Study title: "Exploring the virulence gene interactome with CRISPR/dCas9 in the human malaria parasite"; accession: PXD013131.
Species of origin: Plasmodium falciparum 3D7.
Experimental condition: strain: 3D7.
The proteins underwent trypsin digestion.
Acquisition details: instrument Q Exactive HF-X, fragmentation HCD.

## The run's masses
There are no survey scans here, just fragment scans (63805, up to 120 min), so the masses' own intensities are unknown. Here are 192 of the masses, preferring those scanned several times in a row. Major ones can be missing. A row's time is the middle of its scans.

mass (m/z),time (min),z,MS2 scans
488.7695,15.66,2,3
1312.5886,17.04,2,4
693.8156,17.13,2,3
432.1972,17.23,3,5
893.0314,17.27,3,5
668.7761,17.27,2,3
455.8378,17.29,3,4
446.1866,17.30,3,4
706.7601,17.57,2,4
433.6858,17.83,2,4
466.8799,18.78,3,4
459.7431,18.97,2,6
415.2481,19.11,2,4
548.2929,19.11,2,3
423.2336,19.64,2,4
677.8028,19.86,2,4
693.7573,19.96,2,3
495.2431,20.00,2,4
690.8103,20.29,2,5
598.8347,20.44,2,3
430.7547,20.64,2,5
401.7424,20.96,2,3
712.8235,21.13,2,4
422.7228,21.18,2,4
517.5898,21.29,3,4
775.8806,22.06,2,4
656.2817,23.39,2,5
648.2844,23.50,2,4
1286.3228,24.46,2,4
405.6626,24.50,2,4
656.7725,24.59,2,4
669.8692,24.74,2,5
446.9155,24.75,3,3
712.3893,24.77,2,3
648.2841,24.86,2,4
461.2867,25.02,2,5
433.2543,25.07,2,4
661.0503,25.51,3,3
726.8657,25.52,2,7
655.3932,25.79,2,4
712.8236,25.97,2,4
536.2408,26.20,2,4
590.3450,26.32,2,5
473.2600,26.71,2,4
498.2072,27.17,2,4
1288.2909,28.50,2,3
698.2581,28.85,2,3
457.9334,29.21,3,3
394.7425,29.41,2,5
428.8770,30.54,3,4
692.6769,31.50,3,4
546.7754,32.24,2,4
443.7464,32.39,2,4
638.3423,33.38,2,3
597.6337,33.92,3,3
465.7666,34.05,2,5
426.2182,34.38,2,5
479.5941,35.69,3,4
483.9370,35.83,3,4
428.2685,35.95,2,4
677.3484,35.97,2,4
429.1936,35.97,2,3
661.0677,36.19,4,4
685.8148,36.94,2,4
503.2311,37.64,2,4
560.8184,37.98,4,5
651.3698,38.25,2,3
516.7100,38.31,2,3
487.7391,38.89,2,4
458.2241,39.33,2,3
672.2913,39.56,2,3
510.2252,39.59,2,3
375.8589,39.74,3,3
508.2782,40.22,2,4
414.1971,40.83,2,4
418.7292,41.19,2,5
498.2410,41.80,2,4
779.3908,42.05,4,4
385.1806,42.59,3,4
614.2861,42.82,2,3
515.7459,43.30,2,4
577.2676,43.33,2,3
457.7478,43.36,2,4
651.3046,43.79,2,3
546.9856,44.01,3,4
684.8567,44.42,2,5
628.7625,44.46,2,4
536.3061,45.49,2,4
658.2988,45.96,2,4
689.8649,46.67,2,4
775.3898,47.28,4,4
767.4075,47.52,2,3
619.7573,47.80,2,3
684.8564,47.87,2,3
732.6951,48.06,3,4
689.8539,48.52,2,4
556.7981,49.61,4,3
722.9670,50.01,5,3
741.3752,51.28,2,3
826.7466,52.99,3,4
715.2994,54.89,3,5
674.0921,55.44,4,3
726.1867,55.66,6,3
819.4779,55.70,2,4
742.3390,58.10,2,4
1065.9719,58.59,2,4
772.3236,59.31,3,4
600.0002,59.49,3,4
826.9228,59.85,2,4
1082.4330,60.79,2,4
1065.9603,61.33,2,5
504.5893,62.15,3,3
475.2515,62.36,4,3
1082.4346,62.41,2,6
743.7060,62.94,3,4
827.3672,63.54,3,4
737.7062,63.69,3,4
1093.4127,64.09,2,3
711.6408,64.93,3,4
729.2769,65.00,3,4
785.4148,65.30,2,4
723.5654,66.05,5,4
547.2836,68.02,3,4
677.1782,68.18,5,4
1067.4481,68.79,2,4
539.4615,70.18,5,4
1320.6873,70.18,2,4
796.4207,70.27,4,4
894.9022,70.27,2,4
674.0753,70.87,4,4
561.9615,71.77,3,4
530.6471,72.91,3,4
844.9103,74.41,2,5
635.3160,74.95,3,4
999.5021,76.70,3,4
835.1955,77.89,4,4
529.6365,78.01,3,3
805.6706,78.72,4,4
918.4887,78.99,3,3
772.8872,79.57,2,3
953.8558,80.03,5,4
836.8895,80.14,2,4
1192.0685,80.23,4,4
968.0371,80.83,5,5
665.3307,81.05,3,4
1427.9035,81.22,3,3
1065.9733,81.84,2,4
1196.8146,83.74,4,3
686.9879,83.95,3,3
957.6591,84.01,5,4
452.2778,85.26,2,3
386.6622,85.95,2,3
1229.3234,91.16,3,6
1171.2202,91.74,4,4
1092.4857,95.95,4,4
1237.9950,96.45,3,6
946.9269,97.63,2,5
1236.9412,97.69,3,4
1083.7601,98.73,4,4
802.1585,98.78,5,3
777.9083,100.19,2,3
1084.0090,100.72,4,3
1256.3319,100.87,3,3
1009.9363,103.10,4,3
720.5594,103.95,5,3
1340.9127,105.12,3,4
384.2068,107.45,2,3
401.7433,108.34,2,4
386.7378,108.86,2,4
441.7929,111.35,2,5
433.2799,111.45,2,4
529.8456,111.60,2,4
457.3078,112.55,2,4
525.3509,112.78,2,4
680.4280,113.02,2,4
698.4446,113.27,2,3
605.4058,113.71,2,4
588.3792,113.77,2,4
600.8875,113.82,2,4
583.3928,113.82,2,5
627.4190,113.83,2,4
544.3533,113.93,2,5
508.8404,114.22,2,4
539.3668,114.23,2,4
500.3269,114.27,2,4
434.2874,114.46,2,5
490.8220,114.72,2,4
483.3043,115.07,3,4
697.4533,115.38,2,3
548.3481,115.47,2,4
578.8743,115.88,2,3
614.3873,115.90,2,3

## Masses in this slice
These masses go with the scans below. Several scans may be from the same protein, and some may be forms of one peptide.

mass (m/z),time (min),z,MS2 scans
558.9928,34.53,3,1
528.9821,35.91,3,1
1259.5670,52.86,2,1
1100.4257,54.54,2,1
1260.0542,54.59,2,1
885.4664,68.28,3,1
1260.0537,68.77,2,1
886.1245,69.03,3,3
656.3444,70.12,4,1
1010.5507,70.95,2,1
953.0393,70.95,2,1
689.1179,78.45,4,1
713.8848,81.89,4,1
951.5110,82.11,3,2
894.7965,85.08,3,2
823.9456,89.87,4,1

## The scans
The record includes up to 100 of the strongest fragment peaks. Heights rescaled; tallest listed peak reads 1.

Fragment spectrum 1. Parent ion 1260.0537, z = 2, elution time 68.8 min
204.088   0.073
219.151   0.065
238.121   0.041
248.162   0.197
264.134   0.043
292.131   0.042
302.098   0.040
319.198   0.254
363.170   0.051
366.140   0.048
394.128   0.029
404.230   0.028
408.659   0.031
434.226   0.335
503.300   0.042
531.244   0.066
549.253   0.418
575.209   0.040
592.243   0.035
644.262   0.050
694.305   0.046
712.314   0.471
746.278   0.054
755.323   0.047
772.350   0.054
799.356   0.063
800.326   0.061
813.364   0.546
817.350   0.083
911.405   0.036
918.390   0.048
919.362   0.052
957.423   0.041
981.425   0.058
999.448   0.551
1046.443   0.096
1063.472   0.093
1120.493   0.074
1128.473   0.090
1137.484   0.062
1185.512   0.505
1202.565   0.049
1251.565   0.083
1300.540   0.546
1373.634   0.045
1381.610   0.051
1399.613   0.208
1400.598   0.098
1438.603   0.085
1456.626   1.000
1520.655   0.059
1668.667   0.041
Plausible peptides:
1. VFKQYANDN[-17.0265]GVDGEWTYDDATK, 60%
2. VFKQYAN[-17.0265]DNGVDGEWTYDDATK, 10%
3. another sequence or form, 30%
Protein: Immunoglobulin G-binding protein G (spg, P06654, Streptococcus sp.), a common contaminant, if the peptide is right
Annotation, taking the likeliest candidate:
1456.626  y13
999.448  y8
813.364  y7
1300.540  y11
1185.512  y10
712.314  y6
549.253  y5
434.226  y4
319.198  y3
1399.613  y12
248.162  y2
1046.443  b9-NH3
1063.472  b9
1128.473  y9
1438.603  y13-H2O
1251.565  precursor-NH3(2+)
1120.493  b10
531.244  y5-H2O
219.151  a2
1520.655  b14
981.425  y8-H2O
1381.610  y12-H2O
1202.565  b11-NH3
694.305  y6-H2O
1373.634  b13-H2O
264.134  int(QY-CO)
292.131  int(QY)
503.300  b4
1668.667  y15
302.098  int(DGE)
394.128  int(YDD)
404.230  int(FKQ)

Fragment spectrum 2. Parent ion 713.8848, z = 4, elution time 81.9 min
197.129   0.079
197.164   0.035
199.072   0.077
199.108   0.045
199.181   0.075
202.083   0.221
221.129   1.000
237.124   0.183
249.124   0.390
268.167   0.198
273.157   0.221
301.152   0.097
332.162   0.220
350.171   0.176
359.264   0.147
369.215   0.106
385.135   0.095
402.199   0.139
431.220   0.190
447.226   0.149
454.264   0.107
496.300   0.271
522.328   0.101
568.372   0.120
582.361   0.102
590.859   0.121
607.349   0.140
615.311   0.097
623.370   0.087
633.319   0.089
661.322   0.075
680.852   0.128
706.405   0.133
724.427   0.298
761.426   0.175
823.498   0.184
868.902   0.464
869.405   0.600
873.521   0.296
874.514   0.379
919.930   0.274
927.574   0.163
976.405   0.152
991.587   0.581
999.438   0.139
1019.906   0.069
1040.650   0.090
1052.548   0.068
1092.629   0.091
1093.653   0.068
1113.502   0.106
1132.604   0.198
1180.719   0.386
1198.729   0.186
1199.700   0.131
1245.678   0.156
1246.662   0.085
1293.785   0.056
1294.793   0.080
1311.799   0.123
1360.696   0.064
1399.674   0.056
Plausible peptides:
1. TFTVTEKPEVIDASELTPAVTTYKLV, 90%
Protein: Immunoglobulin G-binding protein G (spg, P06654, Streptococcus sp.), a common contaminant
Annotation:
221.129  a2
991.587  y9
249.124  b2
724.427  y6
496.300  y9(2+)
332.162  b3-H2O
1132.604  b10
268.167  int(PAV)
823.498  y7
350.171  b3
1245.678  b11
359.264  y3
706.405  y6-H2O
680.852  b12(2+)
454.264  int(KPEV)
369.215  int(TPAV)
522.328  y4
1092.629  y10
623.370  y5
661.322  b6-H2O
1360.696  b12

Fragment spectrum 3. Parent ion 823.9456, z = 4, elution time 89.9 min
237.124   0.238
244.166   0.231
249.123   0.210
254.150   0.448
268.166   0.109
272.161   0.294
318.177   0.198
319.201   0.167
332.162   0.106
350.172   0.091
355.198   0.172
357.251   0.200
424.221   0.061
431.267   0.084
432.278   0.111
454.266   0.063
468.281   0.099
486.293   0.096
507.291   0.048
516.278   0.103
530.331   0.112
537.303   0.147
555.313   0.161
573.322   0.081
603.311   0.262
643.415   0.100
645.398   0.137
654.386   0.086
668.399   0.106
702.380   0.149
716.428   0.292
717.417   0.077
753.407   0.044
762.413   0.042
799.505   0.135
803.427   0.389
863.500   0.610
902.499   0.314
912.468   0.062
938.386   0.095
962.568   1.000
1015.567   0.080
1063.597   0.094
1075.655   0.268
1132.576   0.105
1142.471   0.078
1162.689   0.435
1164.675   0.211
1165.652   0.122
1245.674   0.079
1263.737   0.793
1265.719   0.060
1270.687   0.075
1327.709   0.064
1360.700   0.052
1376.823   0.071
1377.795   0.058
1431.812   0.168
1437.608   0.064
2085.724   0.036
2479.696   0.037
Against scan 2, the neutral mass is about 440.24 Da heavier. Shared peaks include scan 2's b2, b3, b11 and b12. Moved by the same mass: that scan's y3 to 799.505 (y7 here), y4 to 962.568 (y8 here), y6 to 1164.675 (y10 here), y7 to 1263.737 (y11 here), y9 to 1431.812 (y13 here).
Plausible peptides:
1. TFTVTEKPEVIDASELTPAVTTYK[+27.9949]LVINGK, 90%
Protein: Immunoglobulin G-binding protein G (spg, P06654, Streptococcus sp.), a common contaminant
Annotation:
962.568  y8
1263.737  y11
254.150  int(AVT-H2O)
272.161  int(AVT)
1164.675  y10
249.123  b2
318.177  y3
355.198  int(EKP)
1431.812  y13
799.505  y7
530.331  y5
268.166  int(PAV)
332.162  b3-H2O
1132.576  b10
643.415  y6
350.172  b3
431.267  y4
1245.674  b11
454.266  int(KPEV)
1360.700  b12

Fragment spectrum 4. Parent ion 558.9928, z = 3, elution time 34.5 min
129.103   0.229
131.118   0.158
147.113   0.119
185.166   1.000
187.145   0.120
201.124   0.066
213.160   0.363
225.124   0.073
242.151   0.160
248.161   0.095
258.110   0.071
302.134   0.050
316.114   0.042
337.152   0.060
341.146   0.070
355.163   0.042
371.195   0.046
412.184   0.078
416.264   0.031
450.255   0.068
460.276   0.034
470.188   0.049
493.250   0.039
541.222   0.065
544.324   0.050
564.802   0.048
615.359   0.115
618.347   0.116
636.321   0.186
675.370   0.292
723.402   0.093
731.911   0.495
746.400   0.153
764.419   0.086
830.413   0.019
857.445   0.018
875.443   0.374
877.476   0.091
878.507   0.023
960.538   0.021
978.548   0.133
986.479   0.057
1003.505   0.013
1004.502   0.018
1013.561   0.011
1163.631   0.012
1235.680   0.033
Plausible peptides:
1. LVINGK[+72.0211]TLKGETTTK, 75%
2. another sequence or form, 25%
Protein: Immunoglobulin G-binding protein G (spg, P06654, Streptococcus sp.), a common contaminant, if the peptide is right
Annotation:
185.166  a2
731.911  y13(2+)
213.160  b2
675.370  y12(2+)
129.103  y1-H2O
636.321  y6
746.400  y7-H2O
978.548  y9
147.113  y1
618.347  y11(2+)
248.161  y2
723.402  y13-NH3(2+)
764.419  y7
450.255  y4
1235.680  y11
960.538  y9-H2O

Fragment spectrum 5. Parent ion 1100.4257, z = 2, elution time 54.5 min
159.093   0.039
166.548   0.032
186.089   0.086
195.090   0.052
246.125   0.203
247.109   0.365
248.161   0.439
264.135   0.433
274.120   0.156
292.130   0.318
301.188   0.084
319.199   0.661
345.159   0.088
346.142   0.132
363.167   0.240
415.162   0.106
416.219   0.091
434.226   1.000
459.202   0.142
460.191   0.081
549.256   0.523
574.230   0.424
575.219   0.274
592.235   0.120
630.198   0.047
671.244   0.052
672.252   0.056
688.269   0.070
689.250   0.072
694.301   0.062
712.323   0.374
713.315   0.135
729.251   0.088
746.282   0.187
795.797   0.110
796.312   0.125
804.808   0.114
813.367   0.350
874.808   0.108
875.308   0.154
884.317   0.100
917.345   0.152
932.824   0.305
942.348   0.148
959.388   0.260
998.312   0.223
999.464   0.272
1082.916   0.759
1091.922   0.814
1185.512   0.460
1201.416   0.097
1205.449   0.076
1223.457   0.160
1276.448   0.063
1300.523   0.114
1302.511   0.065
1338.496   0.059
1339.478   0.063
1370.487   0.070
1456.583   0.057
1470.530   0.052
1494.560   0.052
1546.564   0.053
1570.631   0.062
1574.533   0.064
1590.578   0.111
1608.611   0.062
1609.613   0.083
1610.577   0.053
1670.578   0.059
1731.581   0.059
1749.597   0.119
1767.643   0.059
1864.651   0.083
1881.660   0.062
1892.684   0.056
Plausible peptides:
1. QYANDNGVDGEWTYDDATK + a calcium ion in place of two protons (+37.947 Da) (site open), 90%
Protein: Immunoglobulin G-binding protein G (spg, P06654, Streptococcus sp.), a common contaminant
Annotation:
434.226  y4
1091.922  precursor-NH3(2+)
319.199  y3
549.256  y5
1185.512  y10
248.161  y2
264.135  a2
574.230  b5-H2O
712.323  y6
813.367  y7
292.130  b2
575.219  b5-NH3
363.167  b3
998.312  b9-NH3
746.282  b7-NH3
274.120  b2-H2O
459.202  b4-H2O
346.142  b3-NH3
796.312  y14-NH3(2+)
592.235  b5
1749.597  b15-NH3
804.808  y14(2+)
1590.578  y14-H2O
795.797  y14-H2O(2+)
415.162  int(ANDN)
1201.416  b11
416.219  y4-H2O
345.159  b3-H2O
186.089  int(AN)
301.188  y3-H2O
1609.613  y14 iso1
1864.651  b16-NH3
460.191  b4-NH3
689.250  b6-NH3
1370.487  b12-NH3
688.269  b6-H2O
1608.611  y14
694.301  y6-H2O
1881.660  b16
1338.496  y11
1470.530  b13-H2O
1494.560  y13
159.093  imm W

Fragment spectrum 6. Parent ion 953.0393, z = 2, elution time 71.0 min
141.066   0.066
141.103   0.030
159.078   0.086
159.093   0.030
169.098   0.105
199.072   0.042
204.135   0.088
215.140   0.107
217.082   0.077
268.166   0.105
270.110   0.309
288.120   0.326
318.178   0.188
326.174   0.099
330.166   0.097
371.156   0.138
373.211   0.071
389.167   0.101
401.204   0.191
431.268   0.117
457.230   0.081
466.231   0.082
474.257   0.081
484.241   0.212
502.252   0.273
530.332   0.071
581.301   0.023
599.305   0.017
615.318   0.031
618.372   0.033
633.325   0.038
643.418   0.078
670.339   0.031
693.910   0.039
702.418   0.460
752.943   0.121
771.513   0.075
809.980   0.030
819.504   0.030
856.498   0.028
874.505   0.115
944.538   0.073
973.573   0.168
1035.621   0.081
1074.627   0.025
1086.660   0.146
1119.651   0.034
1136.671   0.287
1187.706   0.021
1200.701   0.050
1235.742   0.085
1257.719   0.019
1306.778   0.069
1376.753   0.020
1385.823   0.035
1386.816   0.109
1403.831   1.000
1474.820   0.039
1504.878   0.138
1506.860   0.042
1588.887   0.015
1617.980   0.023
Compared with scan 3, this peptide measures about 1387.69 Da lighter. The peaks in common include scan 3's y3, y5 and y6.
Plausible peptides:
1. ASELTPAVTTYKLVINGK, 99%
Protein: Immunoglobulin G-binding protein G (spg, P06654, Streptococcus sp.), a common contaminant
Annotation:
1403.831  y13
702.418  y13(2+)
288.120  b3
270.110  b3-H2O
1136.671  y10
502.252  b5
484.241  b5-H2O
401.204  b4
318.178  y3
1504.878  y14
752.943  y14(2+)
1386.816  y13-NH3
215.140  int(LT)
268.166  int(PAV)
169.098  int(PA)
330.166  int(SEL)
204.135  y2
159.078  b2
1235.742  y11
1035.621  y9
474.257  a5
643.418  y6
217.082  int(SE)
771.513  y7
530.332  y5
373.211  a4
1306.778  y12
141.066  b2-H2O
199.072  int(SE-H2O)
1474.820  b14
693.910  y13-NH3(2+)
633.325  int(PAVTTY)
1385.823  y13-H2O
1119.651  y10-NH3
618.372  y11(2+)
670.339  b7
141.103  int(PA-CO)
599.305  b6

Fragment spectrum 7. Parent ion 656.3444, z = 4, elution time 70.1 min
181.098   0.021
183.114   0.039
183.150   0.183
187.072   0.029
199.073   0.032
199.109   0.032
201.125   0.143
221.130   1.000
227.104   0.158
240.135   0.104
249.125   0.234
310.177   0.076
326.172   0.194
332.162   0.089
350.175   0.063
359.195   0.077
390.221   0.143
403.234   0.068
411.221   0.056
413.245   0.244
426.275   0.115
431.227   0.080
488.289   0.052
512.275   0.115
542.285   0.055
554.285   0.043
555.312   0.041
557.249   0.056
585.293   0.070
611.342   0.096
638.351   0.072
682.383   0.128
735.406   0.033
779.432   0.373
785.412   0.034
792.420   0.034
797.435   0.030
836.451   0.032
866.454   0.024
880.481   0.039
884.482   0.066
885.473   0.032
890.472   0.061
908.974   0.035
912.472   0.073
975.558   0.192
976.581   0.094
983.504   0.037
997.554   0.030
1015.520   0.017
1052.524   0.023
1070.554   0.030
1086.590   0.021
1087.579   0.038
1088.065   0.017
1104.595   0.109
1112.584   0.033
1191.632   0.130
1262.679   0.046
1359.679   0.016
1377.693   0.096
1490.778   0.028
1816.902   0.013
Plausible peptides:
1. TFTVTEKPEVIDASE[-18.0106]LTPAVTTYK, 45%
2. TFTVTEKPEVIDASELT[-18.0106]PAVTTYK, 25%
3. TFTVTEKPEVIDAS[-18.0106]ELTPAVTTYK, 10%
4. another sequence or form, 20%
Protein: Immunoglobulin G-binding protein G (spg, P06654, Streptococcus sp.), a common contaminant, if the peptide is right
Annotation, taking the likeliest candidate:
221.130  a2
779.432  y7
249.125  b2
326.172  int(PEV)
975.558  y9-H2O
227.104  int(PE)
390.221  y7(2+)
201.125  int(TV)
1191.632  y11
682.383  y6
512.275  y4
1104.595  y10
1377.693  y13
611.342  y5
332.162  b3-H2O
431.227  b4-H2O
359.195  int(TEK)
310.177  y2
350.175  b3
411.221  y3
1262.679  y12
554.285  int(PEVID)
880.481  y8
183.114  int(TV-H2O)
1087.579  y20(2+)
199.073  int(SE[-18.0106])
199.109  int(TP)
187.072  int(DA)
1490.778  y14
1086.590  y10-H2O
181.098  int(TP-H2O)
1015.520  b9-H2O
1359.679  y13-H2O

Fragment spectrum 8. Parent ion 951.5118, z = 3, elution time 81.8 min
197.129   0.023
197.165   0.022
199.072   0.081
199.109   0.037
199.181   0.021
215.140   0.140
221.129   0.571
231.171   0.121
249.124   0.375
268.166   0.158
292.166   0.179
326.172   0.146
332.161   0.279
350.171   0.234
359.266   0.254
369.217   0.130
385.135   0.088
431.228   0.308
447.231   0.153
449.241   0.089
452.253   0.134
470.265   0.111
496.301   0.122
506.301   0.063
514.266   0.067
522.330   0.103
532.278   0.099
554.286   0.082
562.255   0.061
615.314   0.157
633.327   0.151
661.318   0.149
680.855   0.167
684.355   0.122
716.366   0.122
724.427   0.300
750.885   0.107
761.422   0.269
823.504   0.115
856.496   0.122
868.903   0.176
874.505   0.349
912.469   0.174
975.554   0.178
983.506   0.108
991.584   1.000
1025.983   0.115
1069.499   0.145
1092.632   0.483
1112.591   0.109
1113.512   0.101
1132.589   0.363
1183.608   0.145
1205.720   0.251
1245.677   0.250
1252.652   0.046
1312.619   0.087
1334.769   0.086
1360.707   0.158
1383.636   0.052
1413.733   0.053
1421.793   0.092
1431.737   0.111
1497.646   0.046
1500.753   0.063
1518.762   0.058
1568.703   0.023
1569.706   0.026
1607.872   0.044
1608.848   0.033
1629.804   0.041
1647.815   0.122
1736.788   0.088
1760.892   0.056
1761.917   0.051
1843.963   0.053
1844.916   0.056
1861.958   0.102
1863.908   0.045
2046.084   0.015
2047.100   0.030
The same neutral mass as scan 2, at another charge and at about the same time. Shared peaks include scan 2's b12(2+), y3, y4, y6, y7, y9, y9(2+) and y10.
Plausible peptides:
1. TFTVTEKPEVIDASELTPAVTTYKLV, 99%
Protein: Immunoglobulin G-binding protein G (spg, P06654, Streptococcus sp.), a common contaminant
Annotation:
991.584  y9
221.129  a2
1092.632  y10
249.124  b2
1132.589  b10
431.228  b4-H2O
724.427  y6
332.161  b3-H2O
359.266  y3
1205.720  y11
1245.677  b11
350.171  b3
292.166  int(YK)
680.855  b12(2+)
1360.707  b12
268.166  int(PAV)
633.327  int(PAVTTY)
661.318  b6-H2O
326.172  int(PEV)
215.140  int(LT)
716.366  b13(2+)
1647.815  b15
496.301  y9(2+)
231.171  y2
823.504  y7
1431.737  b13
470.265  int(PAVTT)
750.885  b14-H2O(2+)
522.330  y4
1861.958  b17
532.278  b5-H2O
1421.793  y13
449.241  b4
1334.769  y12
554.286  int(PEVID)
1500.753  b14-H2O
506.301  int(TYKL)
1518.762  b14
1760.892  b16
1844.916  b17-NH3
1413.733  b13-H2O
1607.872  y15
1629.804  b15-H2O
199.109  int(TP)
2047.100  y19 iso1
197.129  int(LT-H2O)
2046.084  y19

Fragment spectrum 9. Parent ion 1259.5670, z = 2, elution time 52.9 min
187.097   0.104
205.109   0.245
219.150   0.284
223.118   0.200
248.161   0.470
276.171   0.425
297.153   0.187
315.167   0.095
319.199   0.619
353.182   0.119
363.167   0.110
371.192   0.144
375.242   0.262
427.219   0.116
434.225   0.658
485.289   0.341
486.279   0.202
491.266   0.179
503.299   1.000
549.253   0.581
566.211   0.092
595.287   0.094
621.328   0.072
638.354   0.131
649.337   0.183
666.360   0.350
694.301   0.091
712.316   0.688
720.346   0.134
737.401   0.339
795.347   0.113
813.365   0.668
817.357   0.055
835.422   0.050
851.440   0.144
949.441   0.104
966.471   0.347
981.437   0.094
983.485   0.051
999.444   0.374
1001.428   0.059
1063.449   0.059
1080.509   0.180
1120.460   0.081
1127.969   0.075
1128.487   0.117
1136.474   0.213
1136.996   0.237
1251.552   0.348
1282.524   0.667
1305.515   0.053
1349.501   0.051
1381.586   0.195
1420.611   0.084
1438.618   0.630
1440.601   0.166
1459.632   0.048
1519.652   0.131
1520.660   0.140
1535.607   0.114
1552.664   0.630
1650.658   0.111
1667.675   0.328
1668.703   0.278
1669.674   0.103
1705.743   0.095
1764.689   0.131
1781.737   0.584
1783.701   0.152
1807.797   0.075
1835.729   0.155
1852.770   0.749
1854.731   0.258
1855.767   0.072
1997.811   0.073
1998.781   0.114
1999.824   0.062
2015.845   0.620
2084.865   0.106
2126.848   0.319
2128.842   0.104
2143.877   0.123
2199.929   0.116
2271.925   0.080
Compared with scan 5, the neutral mass is about 318.28 Da heavier. Shared peaks include scan 5's y2, y3, y4, y5, y6 and y7. Moved by the same mass: scan 5's b16 to 2199.929 (b19 here).
Plausible peptides:
1. VFKQYANDNGVD[-18.0106]GEWTYDDATK, 75%
2. VFKQYANDNGVDGE[-18.0106]WTYDDATK, 10%
Protein: Immunoglobulin G-binding protein G (spg, P06654, Streptococcus sp.), a common contaminant
Annotation, taking the likeliest candidate:
503.299  b4
1852.770  y17
712.316  y6
813.365  y7
1282.524  y11
434.225  y4
1552.664  y14
1438.618  y13
2015.845  y18
319.199  y3
1781.737  y16
549.253  y5
248.161  y2
276.171  int(FK)
999.444  y8
666.360  b5
966.471  b8
485.289  b4-H2O
737.401  b6
1667.675  y15
2126.848  y19-NH3
219.150  a2
375.242  b3
486.279  b4-NH3
1381.586  y12
649.337  b5-NH3
1080.509  b9
491.266  int(KQYA)
1835.729  y17-NH3
851.440  b7
1764.689  y16-NH3
2143.877  y19
1128.487  y9
2199.929  b19
1998.781  y18-NH3
795.347  y7-H2O
1650.658  y15-NH3
363.167  int(QYA)
949.441  b8-NH3
1705.743  b15
981.437  y8-H2O
694.301  y6-H2O
1420.611  y13-H2O
1127.969  y20-NH3(2+)
1997.811  y18-H2O
1063.449  y19-H2O(2+)

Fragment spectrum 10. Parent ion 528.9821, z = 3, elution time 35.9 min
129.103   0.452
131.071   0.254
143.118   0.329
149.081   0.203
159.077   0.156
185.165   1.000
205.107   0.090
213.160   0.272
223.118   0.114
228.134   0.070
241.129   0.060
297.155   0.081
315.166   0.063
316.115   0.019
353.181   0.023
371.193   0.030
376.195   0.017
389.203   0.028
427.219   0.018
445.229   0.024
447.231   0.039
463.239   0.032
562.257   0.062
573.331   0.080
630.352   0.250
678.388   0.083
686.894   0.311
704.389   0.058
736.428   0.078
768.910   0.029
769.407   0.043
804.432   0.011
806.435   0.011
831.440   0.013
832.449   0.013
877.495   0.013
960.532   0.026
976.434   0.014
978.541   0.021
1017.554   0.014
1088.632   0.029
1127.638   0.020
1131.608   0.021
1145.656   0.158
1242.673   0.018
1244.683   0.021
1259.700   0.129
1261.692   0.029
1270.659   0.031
Plausible peptides:
1. LVINGKT[-18.0106]LKGETTTK, 55%
2. LVINGKTLKGETTT[-18.0106]K, 5%
3. LVINGKTLKGE[-18.0106]TTTK, 5%
4. LVINGKTLKGET[-18.0106]TTK, 5%
5. another sequence or form, 30%
Protein: Immunoglobulin G-binding protein G (spg, P06654, Streptococcus sp.), a common contaminant, if the peptide is right
Annotation, taking the likeliest candidate:
185.165  a2
129.103  y1-H2O
686.894  y13(2+)
213.160  b2
630.352  y12(2+)
1145.656  y11
1259.700  y12
678.388  y13-NH3(2+)
297.155  int(KGE-H2O)
573.331  y11(2+)
736.428  y14(2+)
228.134  int(IN)
315.166  int(KGE)
1088.632  y10
960.532  y9
1127.638  y11-H2O
1242.673  y12-NH3
877.495  y8

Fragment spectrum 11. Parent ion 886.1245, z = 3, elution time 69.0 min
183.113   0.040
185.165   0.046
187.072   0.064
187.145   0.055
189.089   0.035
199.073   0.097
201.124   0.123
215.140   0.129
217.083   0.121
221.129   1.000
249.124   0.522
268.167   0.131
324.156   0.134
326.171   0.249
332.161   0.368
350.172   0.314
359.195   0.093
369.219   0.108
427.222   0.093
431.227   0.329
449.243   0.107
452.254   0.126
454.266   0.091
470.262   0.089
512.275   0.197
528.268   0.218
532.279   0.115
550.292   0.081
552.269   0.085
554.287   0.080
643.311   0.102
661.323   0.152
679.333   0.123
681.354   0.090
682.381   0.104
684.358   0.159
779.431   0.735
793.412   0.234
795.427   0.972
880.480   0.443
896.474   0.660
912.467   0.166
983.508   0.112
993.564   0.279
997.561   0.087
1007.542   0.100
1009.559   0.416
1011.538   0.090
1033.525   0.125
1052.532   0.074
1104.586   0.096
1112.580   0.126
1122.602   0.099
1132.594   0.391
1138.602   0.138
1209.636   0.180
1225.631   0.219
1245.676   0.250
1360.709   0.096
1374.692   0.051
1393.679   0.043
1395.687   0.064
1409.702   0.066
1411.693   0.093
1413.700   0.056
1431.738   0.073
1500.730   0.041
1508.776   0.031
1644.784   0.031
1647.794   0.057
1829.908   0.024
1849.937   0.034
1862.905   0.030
Plausible peptides:
1. TFTVTEKPEVIDASELTP[+15.9949]AVTTYK, 35%
2. another sequence or form, 65%
Protein: Immunoglobulin G-binding protein G (spg, P06654, Streptococcus sp.), a common contaminant, if the peptide is right
Annotation:
221.129  a2
795.427  y7
896.474  y8
249.124  b2
1009.559  y9
1132.594  b10
332.161  b3-H2O
431.227  b4-H2O
350.172  b3
1245.676  b11
326.171  int(PEV)
1225.631  y11
512.275  y4
661.323  b6-H2O
1138.602  y10
215.140  int(LT)
1033.525  b9
201.124  int(TV)
679.333  b6
217.083  int(SE)
532.279  b5-H2O
449.243  b4
682.381  y6
199.073  int(SE-H2O)
1360.709  b12
359.195  int(TEK)
1411.693  y13
454.266  int(KPEV)
550.292  b5
554.287  int(PEVID)
1431.738  b13
187.072  int(DA)
187.145  int(LT-CO)
1393.679  y13-H2O
183.113  int(TV-H2O)
189.089  int(SE-CO)
1849.937  y17

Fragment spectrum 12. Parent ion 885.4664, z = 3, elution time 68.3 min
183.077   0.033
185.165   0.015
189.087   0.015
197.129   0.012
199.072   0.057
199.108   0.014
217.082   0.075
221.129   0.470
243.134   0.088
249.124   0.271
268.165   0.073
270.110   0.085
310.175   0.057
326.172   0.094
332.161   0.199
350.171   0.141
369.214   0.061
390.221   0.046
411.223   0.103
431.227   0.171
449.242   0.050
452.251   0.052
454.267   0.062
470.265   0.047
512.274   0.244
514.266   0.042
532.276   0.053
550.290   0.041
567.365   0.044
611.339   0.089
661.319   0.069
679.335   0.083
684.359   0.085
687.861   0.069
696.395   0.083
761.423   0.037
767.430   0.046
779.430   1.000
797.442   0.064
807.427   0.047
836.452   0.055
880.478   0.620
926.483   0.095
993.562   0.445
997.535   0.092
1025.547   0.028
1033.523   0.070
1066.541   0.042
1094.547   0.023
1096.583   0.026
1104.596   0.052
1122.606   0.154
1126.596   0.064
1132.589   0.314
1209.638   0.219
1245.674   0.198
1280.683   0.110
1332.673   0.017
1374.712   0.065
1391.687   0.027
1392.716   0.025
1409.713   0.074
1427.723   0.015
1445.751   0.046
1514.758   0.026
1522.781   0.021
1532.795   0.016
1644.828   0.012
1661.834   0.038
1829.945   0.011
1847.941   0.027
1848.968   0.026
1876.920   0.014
Plausible peptides: unidentified

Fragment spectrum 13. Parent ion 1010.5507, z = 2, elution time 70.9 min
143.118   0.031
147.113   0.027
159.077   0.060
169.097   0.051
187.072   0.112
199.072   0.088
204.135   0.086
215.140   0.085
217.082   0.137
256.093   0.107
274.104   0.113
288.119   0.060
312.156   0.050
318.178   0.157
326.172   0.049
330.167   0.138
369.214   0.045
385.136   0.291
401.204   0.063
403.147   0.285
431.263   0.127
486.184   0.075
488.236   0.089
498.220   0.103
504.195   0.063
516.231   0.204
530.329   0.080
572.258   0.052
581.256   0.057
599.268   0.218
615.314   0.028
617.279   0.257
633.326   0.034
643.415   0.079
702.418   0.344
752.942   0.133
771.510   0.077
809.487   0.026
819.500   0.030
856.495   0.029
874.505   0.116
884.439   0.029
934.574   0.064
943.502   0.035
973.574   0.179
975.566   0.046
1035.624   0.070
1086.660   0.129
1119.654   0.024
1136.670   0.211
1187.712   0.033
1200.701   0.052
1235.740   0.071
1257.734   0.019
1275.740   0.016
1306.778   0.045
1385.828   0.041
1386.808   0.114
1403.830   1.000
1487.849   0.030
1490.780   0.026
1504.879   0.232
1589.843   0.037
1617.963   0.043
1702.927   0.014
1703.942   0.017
Compared with scan 6, the neutral mass is about 115.02 Da heavier. The peaks in common include that scan's y9, y10, y11, y12, y13, y13(2+), y14 and y14(2+). Shifted by that mass: that scan's b2 to 274.104 (b3 here), b3 to 403.147 (b4 here), b4 to 516.231 (b5 here), b5 to 617.279 (b6 here), b14 to 1589.843 (b15 here).
Plausible peptides:
1. DASELTPAVTTYKLVINGK, 99%
Protein: Immunoglobulin G-binding protein G (spg, P06654, Streptococcus sp.), a common contaminant
Annotation:
1403.830  y13
702.418  y13(2+)
385.136  b4-H2O
403.147  b4
617.279  b6
1504.879  y14
599.268  b6-H2O
1136.670  y10
516.231  b5
318.178  y3
330.167  int(SEL)
217.082  int(SE)
752.942  y14(2+)
431.263  y4
1386.808  y13-NH3
274.104  b3
187.072  b2
256.093  b3-H2O
498.220  b5-H2O
488.236  a5
199.072  int(SE-H2O)
204.135  y2
215.140  int(LT)
530.329  y5
643.415  y6
771.510  y7
1235.740  y11
1035.624  y9
934.574  y8
401.204  int(ASEL)
288.119  int(ASE)
159.077  a2
169.097  int(PA)
312.156  int(SEL-H2O)
1306.778  y12
369.214  int(TPAV)
1617.963  y15
1385.828  y13-H2O
1589.843  b15
633.326  int(PAVTTY)
1487.849  y14-NH3
884.439  b9
147.113  y1
1490.780  b14
809.487  y15(2+)
1703.942  b16 iso1
1702.927  b16

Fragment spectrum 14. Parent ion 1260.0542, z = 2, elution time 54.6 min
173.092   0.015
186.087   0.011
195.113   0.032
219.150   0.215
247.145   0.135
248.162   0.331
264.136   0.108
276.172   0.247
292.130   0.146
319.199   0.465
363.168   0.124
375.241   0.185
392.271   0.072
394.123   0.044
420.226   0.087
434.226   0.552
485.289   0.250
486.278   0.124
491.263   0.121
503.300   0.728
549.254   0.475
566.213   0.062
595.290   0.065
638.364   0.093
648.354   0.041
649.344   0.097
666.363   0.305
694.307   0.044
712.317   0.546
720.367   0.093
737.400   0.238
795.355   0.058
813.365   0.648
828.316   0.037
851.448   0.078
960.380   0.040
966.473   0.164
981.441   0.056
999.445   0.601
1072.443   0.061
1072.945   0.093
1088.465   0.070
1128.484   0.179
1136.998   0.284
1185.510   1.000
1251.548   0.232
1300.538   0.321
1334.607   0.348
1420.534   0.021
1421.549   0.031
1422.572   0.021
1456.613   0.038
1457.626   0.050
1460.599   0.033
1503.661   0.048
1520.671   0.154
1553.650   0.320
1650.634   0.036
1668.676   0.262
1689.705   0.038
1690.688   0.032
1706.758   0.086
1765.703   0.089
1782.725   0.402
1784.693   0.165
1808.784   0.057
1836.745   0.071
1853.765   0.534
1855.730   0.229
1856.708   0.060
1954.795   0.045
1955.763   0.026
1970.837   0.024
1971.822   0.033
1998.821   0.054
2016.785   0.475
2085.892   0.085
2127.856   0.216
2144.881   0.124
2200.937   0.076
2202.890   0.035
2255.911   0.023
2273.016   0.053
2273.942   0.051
Compared with scan 5, this peptide measures about 319.26 Da heavier. Shared peaks include that scan's y2, y3, y4, y5, y6, y7 and y10. Shifted by that mass: scan 5's b11 to 1520.671 (b14 here), b16 to 2200.937 (b19 here).
Plausible peptides:
1. VFKQYANDN[-17.0265]GVDGEWTYDDATK, 85%
2. another sequence or form, 15%
Protein: Immunoglobulin G-binding protein G (spg, P06654, Streptococcus sp.), a common contaminant
Annotation:
1185.510  y10
503.300  b4
813.365  y7
999.445  y8
434.226  y4
712.317  y6
1853.765  y17
549.254  y5
319.199  y3
1782.725  y16
1334.607  b12
248.162  y2
1300.538  y11
1553.650  y14
666.363  b5
1136.998  y20(2+)
1668.676  y15
485.289  b4-H2O
276.172  int(FK)
737.400  b6
1251.548  precursor-NH3(2+)
2127.856  y19-NH3
219.150  a2
375.241  b3
1128.484  y9
966.473  b8
1520.671  b14
292.130  int(QY)
247.145  b2
486.278  b4-NH3
363.168  int(QYA)
2144.881  y19
491.263  int(KQYA)
264.136  int(QY-CO)
649.344  b5-NH3
638.364  a5
1072.945  y19(2+)
720.367  b6-NH3
1765.703  y16-NH3
420.226  int(KQY)
1706.758  b15
2085.892  b18
851.448  b7
2200.937  b19
1836.745  y17-NH3
795.355  y7-H2O
981.441  y8-H2O
1998.821  y18-H2O
1457.626  y13 iso1
1503.661  b14-NH3
694.307  y6-H2O
648.354  b5-H2O
1456.613  y13
173.092  int(AT)
186.087  int(AN)

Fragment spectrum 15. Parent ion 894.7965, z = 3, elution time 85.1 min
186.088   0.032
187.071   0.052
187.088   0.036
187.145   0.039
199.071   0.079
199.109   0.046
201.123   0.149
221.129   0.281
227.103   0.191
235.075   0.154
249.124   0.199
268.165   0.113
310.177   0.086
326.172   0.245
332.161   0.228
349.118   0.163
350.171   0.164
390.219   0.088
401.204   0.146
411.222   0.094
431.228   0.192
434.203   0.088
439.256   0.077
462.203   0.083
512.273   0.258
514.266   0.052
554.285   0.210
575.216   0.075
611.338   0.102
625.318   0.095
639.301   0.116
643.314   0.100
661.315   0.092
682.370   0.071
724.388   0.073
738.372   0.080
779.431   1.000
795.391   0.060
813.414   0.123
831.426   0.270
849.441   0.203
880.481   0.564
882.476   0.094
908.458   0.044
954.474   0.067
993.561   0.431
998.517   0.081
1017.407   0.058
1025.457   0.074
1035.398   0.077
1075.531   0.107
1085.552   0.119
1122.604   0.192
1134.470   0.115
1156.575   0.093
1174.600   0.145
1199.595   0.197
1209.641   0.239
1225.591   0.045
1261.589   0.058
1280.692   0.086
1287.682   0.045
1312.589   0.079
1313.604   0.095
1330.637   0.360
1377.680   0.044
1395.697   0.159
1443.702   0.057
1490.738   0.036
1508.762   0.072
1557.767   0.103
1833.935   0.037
Compared with scan 2, the neutral mass is about 170.14 Da lighter. Shared peaks include that scan's b2 and b3. Shifted by that mass: that scan's b11 to 1075.531 (b9 here).
Plausible peptides:
1. TFTVTEK[+42.0106]PEVIDASELTPAVTTYK, 90%
Protein: Immunoglobulin G-binding protein G (spg, P06654, Streptococcus sp.), a common contaminant
Annotation:
779.431  y7
880.481  y8
993.561  y9
221.129  a2
831.426  b7-H2O
512.273  y4
326.172  int(PEV)
1209.641  y11
332.161  b3-H2O
554.285  int(PEVID)
849.441  b7
249.124  b2
1122.604  y10
431.228  b4-H2O
227.103  int(PE)
350.171  b3
1395.697  y13
201.123  int(TV)
401.204  int(TEK[+42.0106])
1174.600  b10
268.165  int(K[+42.0106]P)
1075.531  b9
611.338  y5
625.318  int(PEVIDA)
411.222  y3
1156.575  b10-H2O
661.315  b6-H2O
390.219  y7(2+)
1280.692  y12
310.177  y2
439.256  int(PEVI)
1508.762  y14
682.370  y6
187.071  int(DA)
199.109  int(TP)
1287.682  b11
1377.680  y13-H2O
908.458  y17-H2O(2+)
1833.935  y17

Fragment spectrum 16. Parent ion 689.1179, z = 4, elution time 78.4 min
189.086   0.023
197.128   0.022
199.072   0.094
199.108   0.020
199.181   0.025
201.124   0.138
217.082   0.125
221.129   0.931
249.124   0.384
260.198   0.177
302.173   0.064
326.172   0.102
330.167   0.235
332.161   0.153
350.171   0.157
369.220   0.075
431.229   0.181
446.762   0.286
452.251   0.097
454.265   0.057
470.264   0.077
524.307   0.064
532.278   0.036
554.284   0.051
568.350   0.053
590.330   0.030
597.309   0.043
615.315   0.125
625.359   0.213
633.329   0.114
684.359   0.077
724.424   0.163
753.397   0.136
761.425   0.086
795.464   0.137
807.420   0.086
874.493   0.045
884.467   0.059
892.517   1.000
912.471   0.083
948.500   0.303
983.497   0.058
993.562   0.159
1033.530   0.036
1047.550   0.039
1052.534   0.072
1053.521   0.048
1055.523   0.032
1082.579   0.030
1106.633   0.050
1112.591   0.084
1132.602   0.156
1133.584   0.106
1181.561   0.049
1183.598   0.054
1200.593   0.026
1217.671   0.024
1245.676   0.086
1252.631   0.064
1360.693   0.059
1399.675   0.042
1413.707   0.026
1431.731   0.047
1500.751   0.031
Against scan 2, the neutral mass is about 99.07 Da lighter. The peaks in common include that scan's b2, b3, b10, b11 and b12. Shifted by that mass: scan 2's y3 to 260.198 (y2 here), y5 to 524.307 (y4 here), y6 to 625.359 (y5 here), y7 to 724.424 (y6 here), y9 to 892.517 (y8 here).
Plausible peptides:
1. TFTVTEKPEVIDASELTPAVTTYKL, 99%
Protein: Immunoglobulin G-binding protein G (spg, P06654, Streptococcus sp.), a common contaminant
Annotation:
892.517  y8
221.129  a2
249.124  b2
446.762  y8(2+)
330.167  int(VTE)
625.359  y5
431.229  b4-H2O
260.198  y2
724.424  y6
993.562  y9
350.171  b3
1132.602  b10
332.161  b3-H2O
201.124  int(TV)
795.464  y7
217.082  int(SE)
633.329  int(PAVTTY)
326.172  int(PEV)
199.072  int(SE-H2O)
1245.676  b11
807.420  b7
470.264  int(PAVTT)
302.173  int(TVT)
524.307  y4
1360.693  b12
454.265  int(KPEV)
554.284  int(PEVID)
1106.633  y10
1431.731  b13
874.493  y8-H2O
1033.530  b9
532.278  b5-H2O
1500.751  b14-H2O
1217.671  y11-H2O
189.086  int(SE-CO)
199.108  int(TP)

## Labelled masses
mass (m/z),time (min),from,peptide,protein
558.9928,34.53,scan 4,LVINGK[+72.0211]TLKGETTTK (uncertain),"spg of Streptococcus sp., a contaminant, if the peptide is right"
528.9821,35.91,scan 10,LVINGKT[-18.0106]LKGETTTK (uncertain),"spg of Streptococcus sp., a contaminant, if the peptide is right"
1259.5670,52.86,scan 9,VFKQYANDNGVD[-18.0106]GEWTYDDATK (site uncertain),"spg of Streptococcus sp., a contaminant"
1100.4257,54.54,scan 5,QYANDNGVDGEWTYDDATK with a calcium ion in place of two protons (+37.947 Da); the site is not settled,"spg of Streptococcus sp., a contaminant"
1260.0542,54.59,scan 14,VFKQYANDN[-17.0265]GVDGEWTYDDATK,"spg of Streptococcus sp., a contaminant"
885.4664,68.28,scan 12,not assigned,-
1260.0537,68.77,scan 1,VFKQYANDN[-17.0265]GVDGEWTYDDATK (uncertain),"spg of Streptococcus sp., a contaminant, if the peptide is right"
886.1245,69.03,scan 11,TFTVTEKPEVIDASELTP[+15.9949]AVTTYK (only a guess),"spg of Streptococcus sp., a contaminant, if the peptide is right"
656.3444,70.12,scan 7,TFTVTEKPEVIDASE[-18.0106]LTPAVTTYK (only a guess),"spg of Streptococcus sp., a contaminant, if the peptide is right"
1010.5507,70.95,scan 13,DASELTPAVTTYKLVINGK,"spg of Streptococcus sp., a contaminant"
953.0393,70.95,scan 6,ASELTPAVTTYKLVINGK,"spg of Streptococcus sp., a contaminant"
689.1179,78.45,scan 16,TFTVTEKPEVIDASELTPAVTTYKL,"spg of Streptococcus sp., a contaminant"
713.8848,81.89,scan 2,TFTVTEKPEVIDASELTPAVTTYKLV,"spg of Streptococcus sp., a contaminant"
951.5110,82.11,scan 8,TFTVTEKPEVIDASELTPAVTTYKLV,"spg of Streptococcus sp., a contaminant"
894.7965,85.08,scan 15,TFTVTEK[+42.0106]PEVIDASELTPAVTTYK,"spg of Streptococcus sp., a contaminant"
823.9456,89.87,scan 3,TFTVTEKPEVIDASELTPAVTTYK[+27.9949]LVINGK,"spg of Streptococcus sp., a contaminant"

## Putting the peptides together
- Scans 2, 3, 5, 6, 8, 9, 13, 14, 15 and 16: 8 peptides of Immunoglobulin G-binding protein G (spg, P06654, Streptococcus sp.), a common contaminant. These scans cover residues 255-306 of its 448 residues. Scans 1, 4, 7, 10 and 11 may belong here too.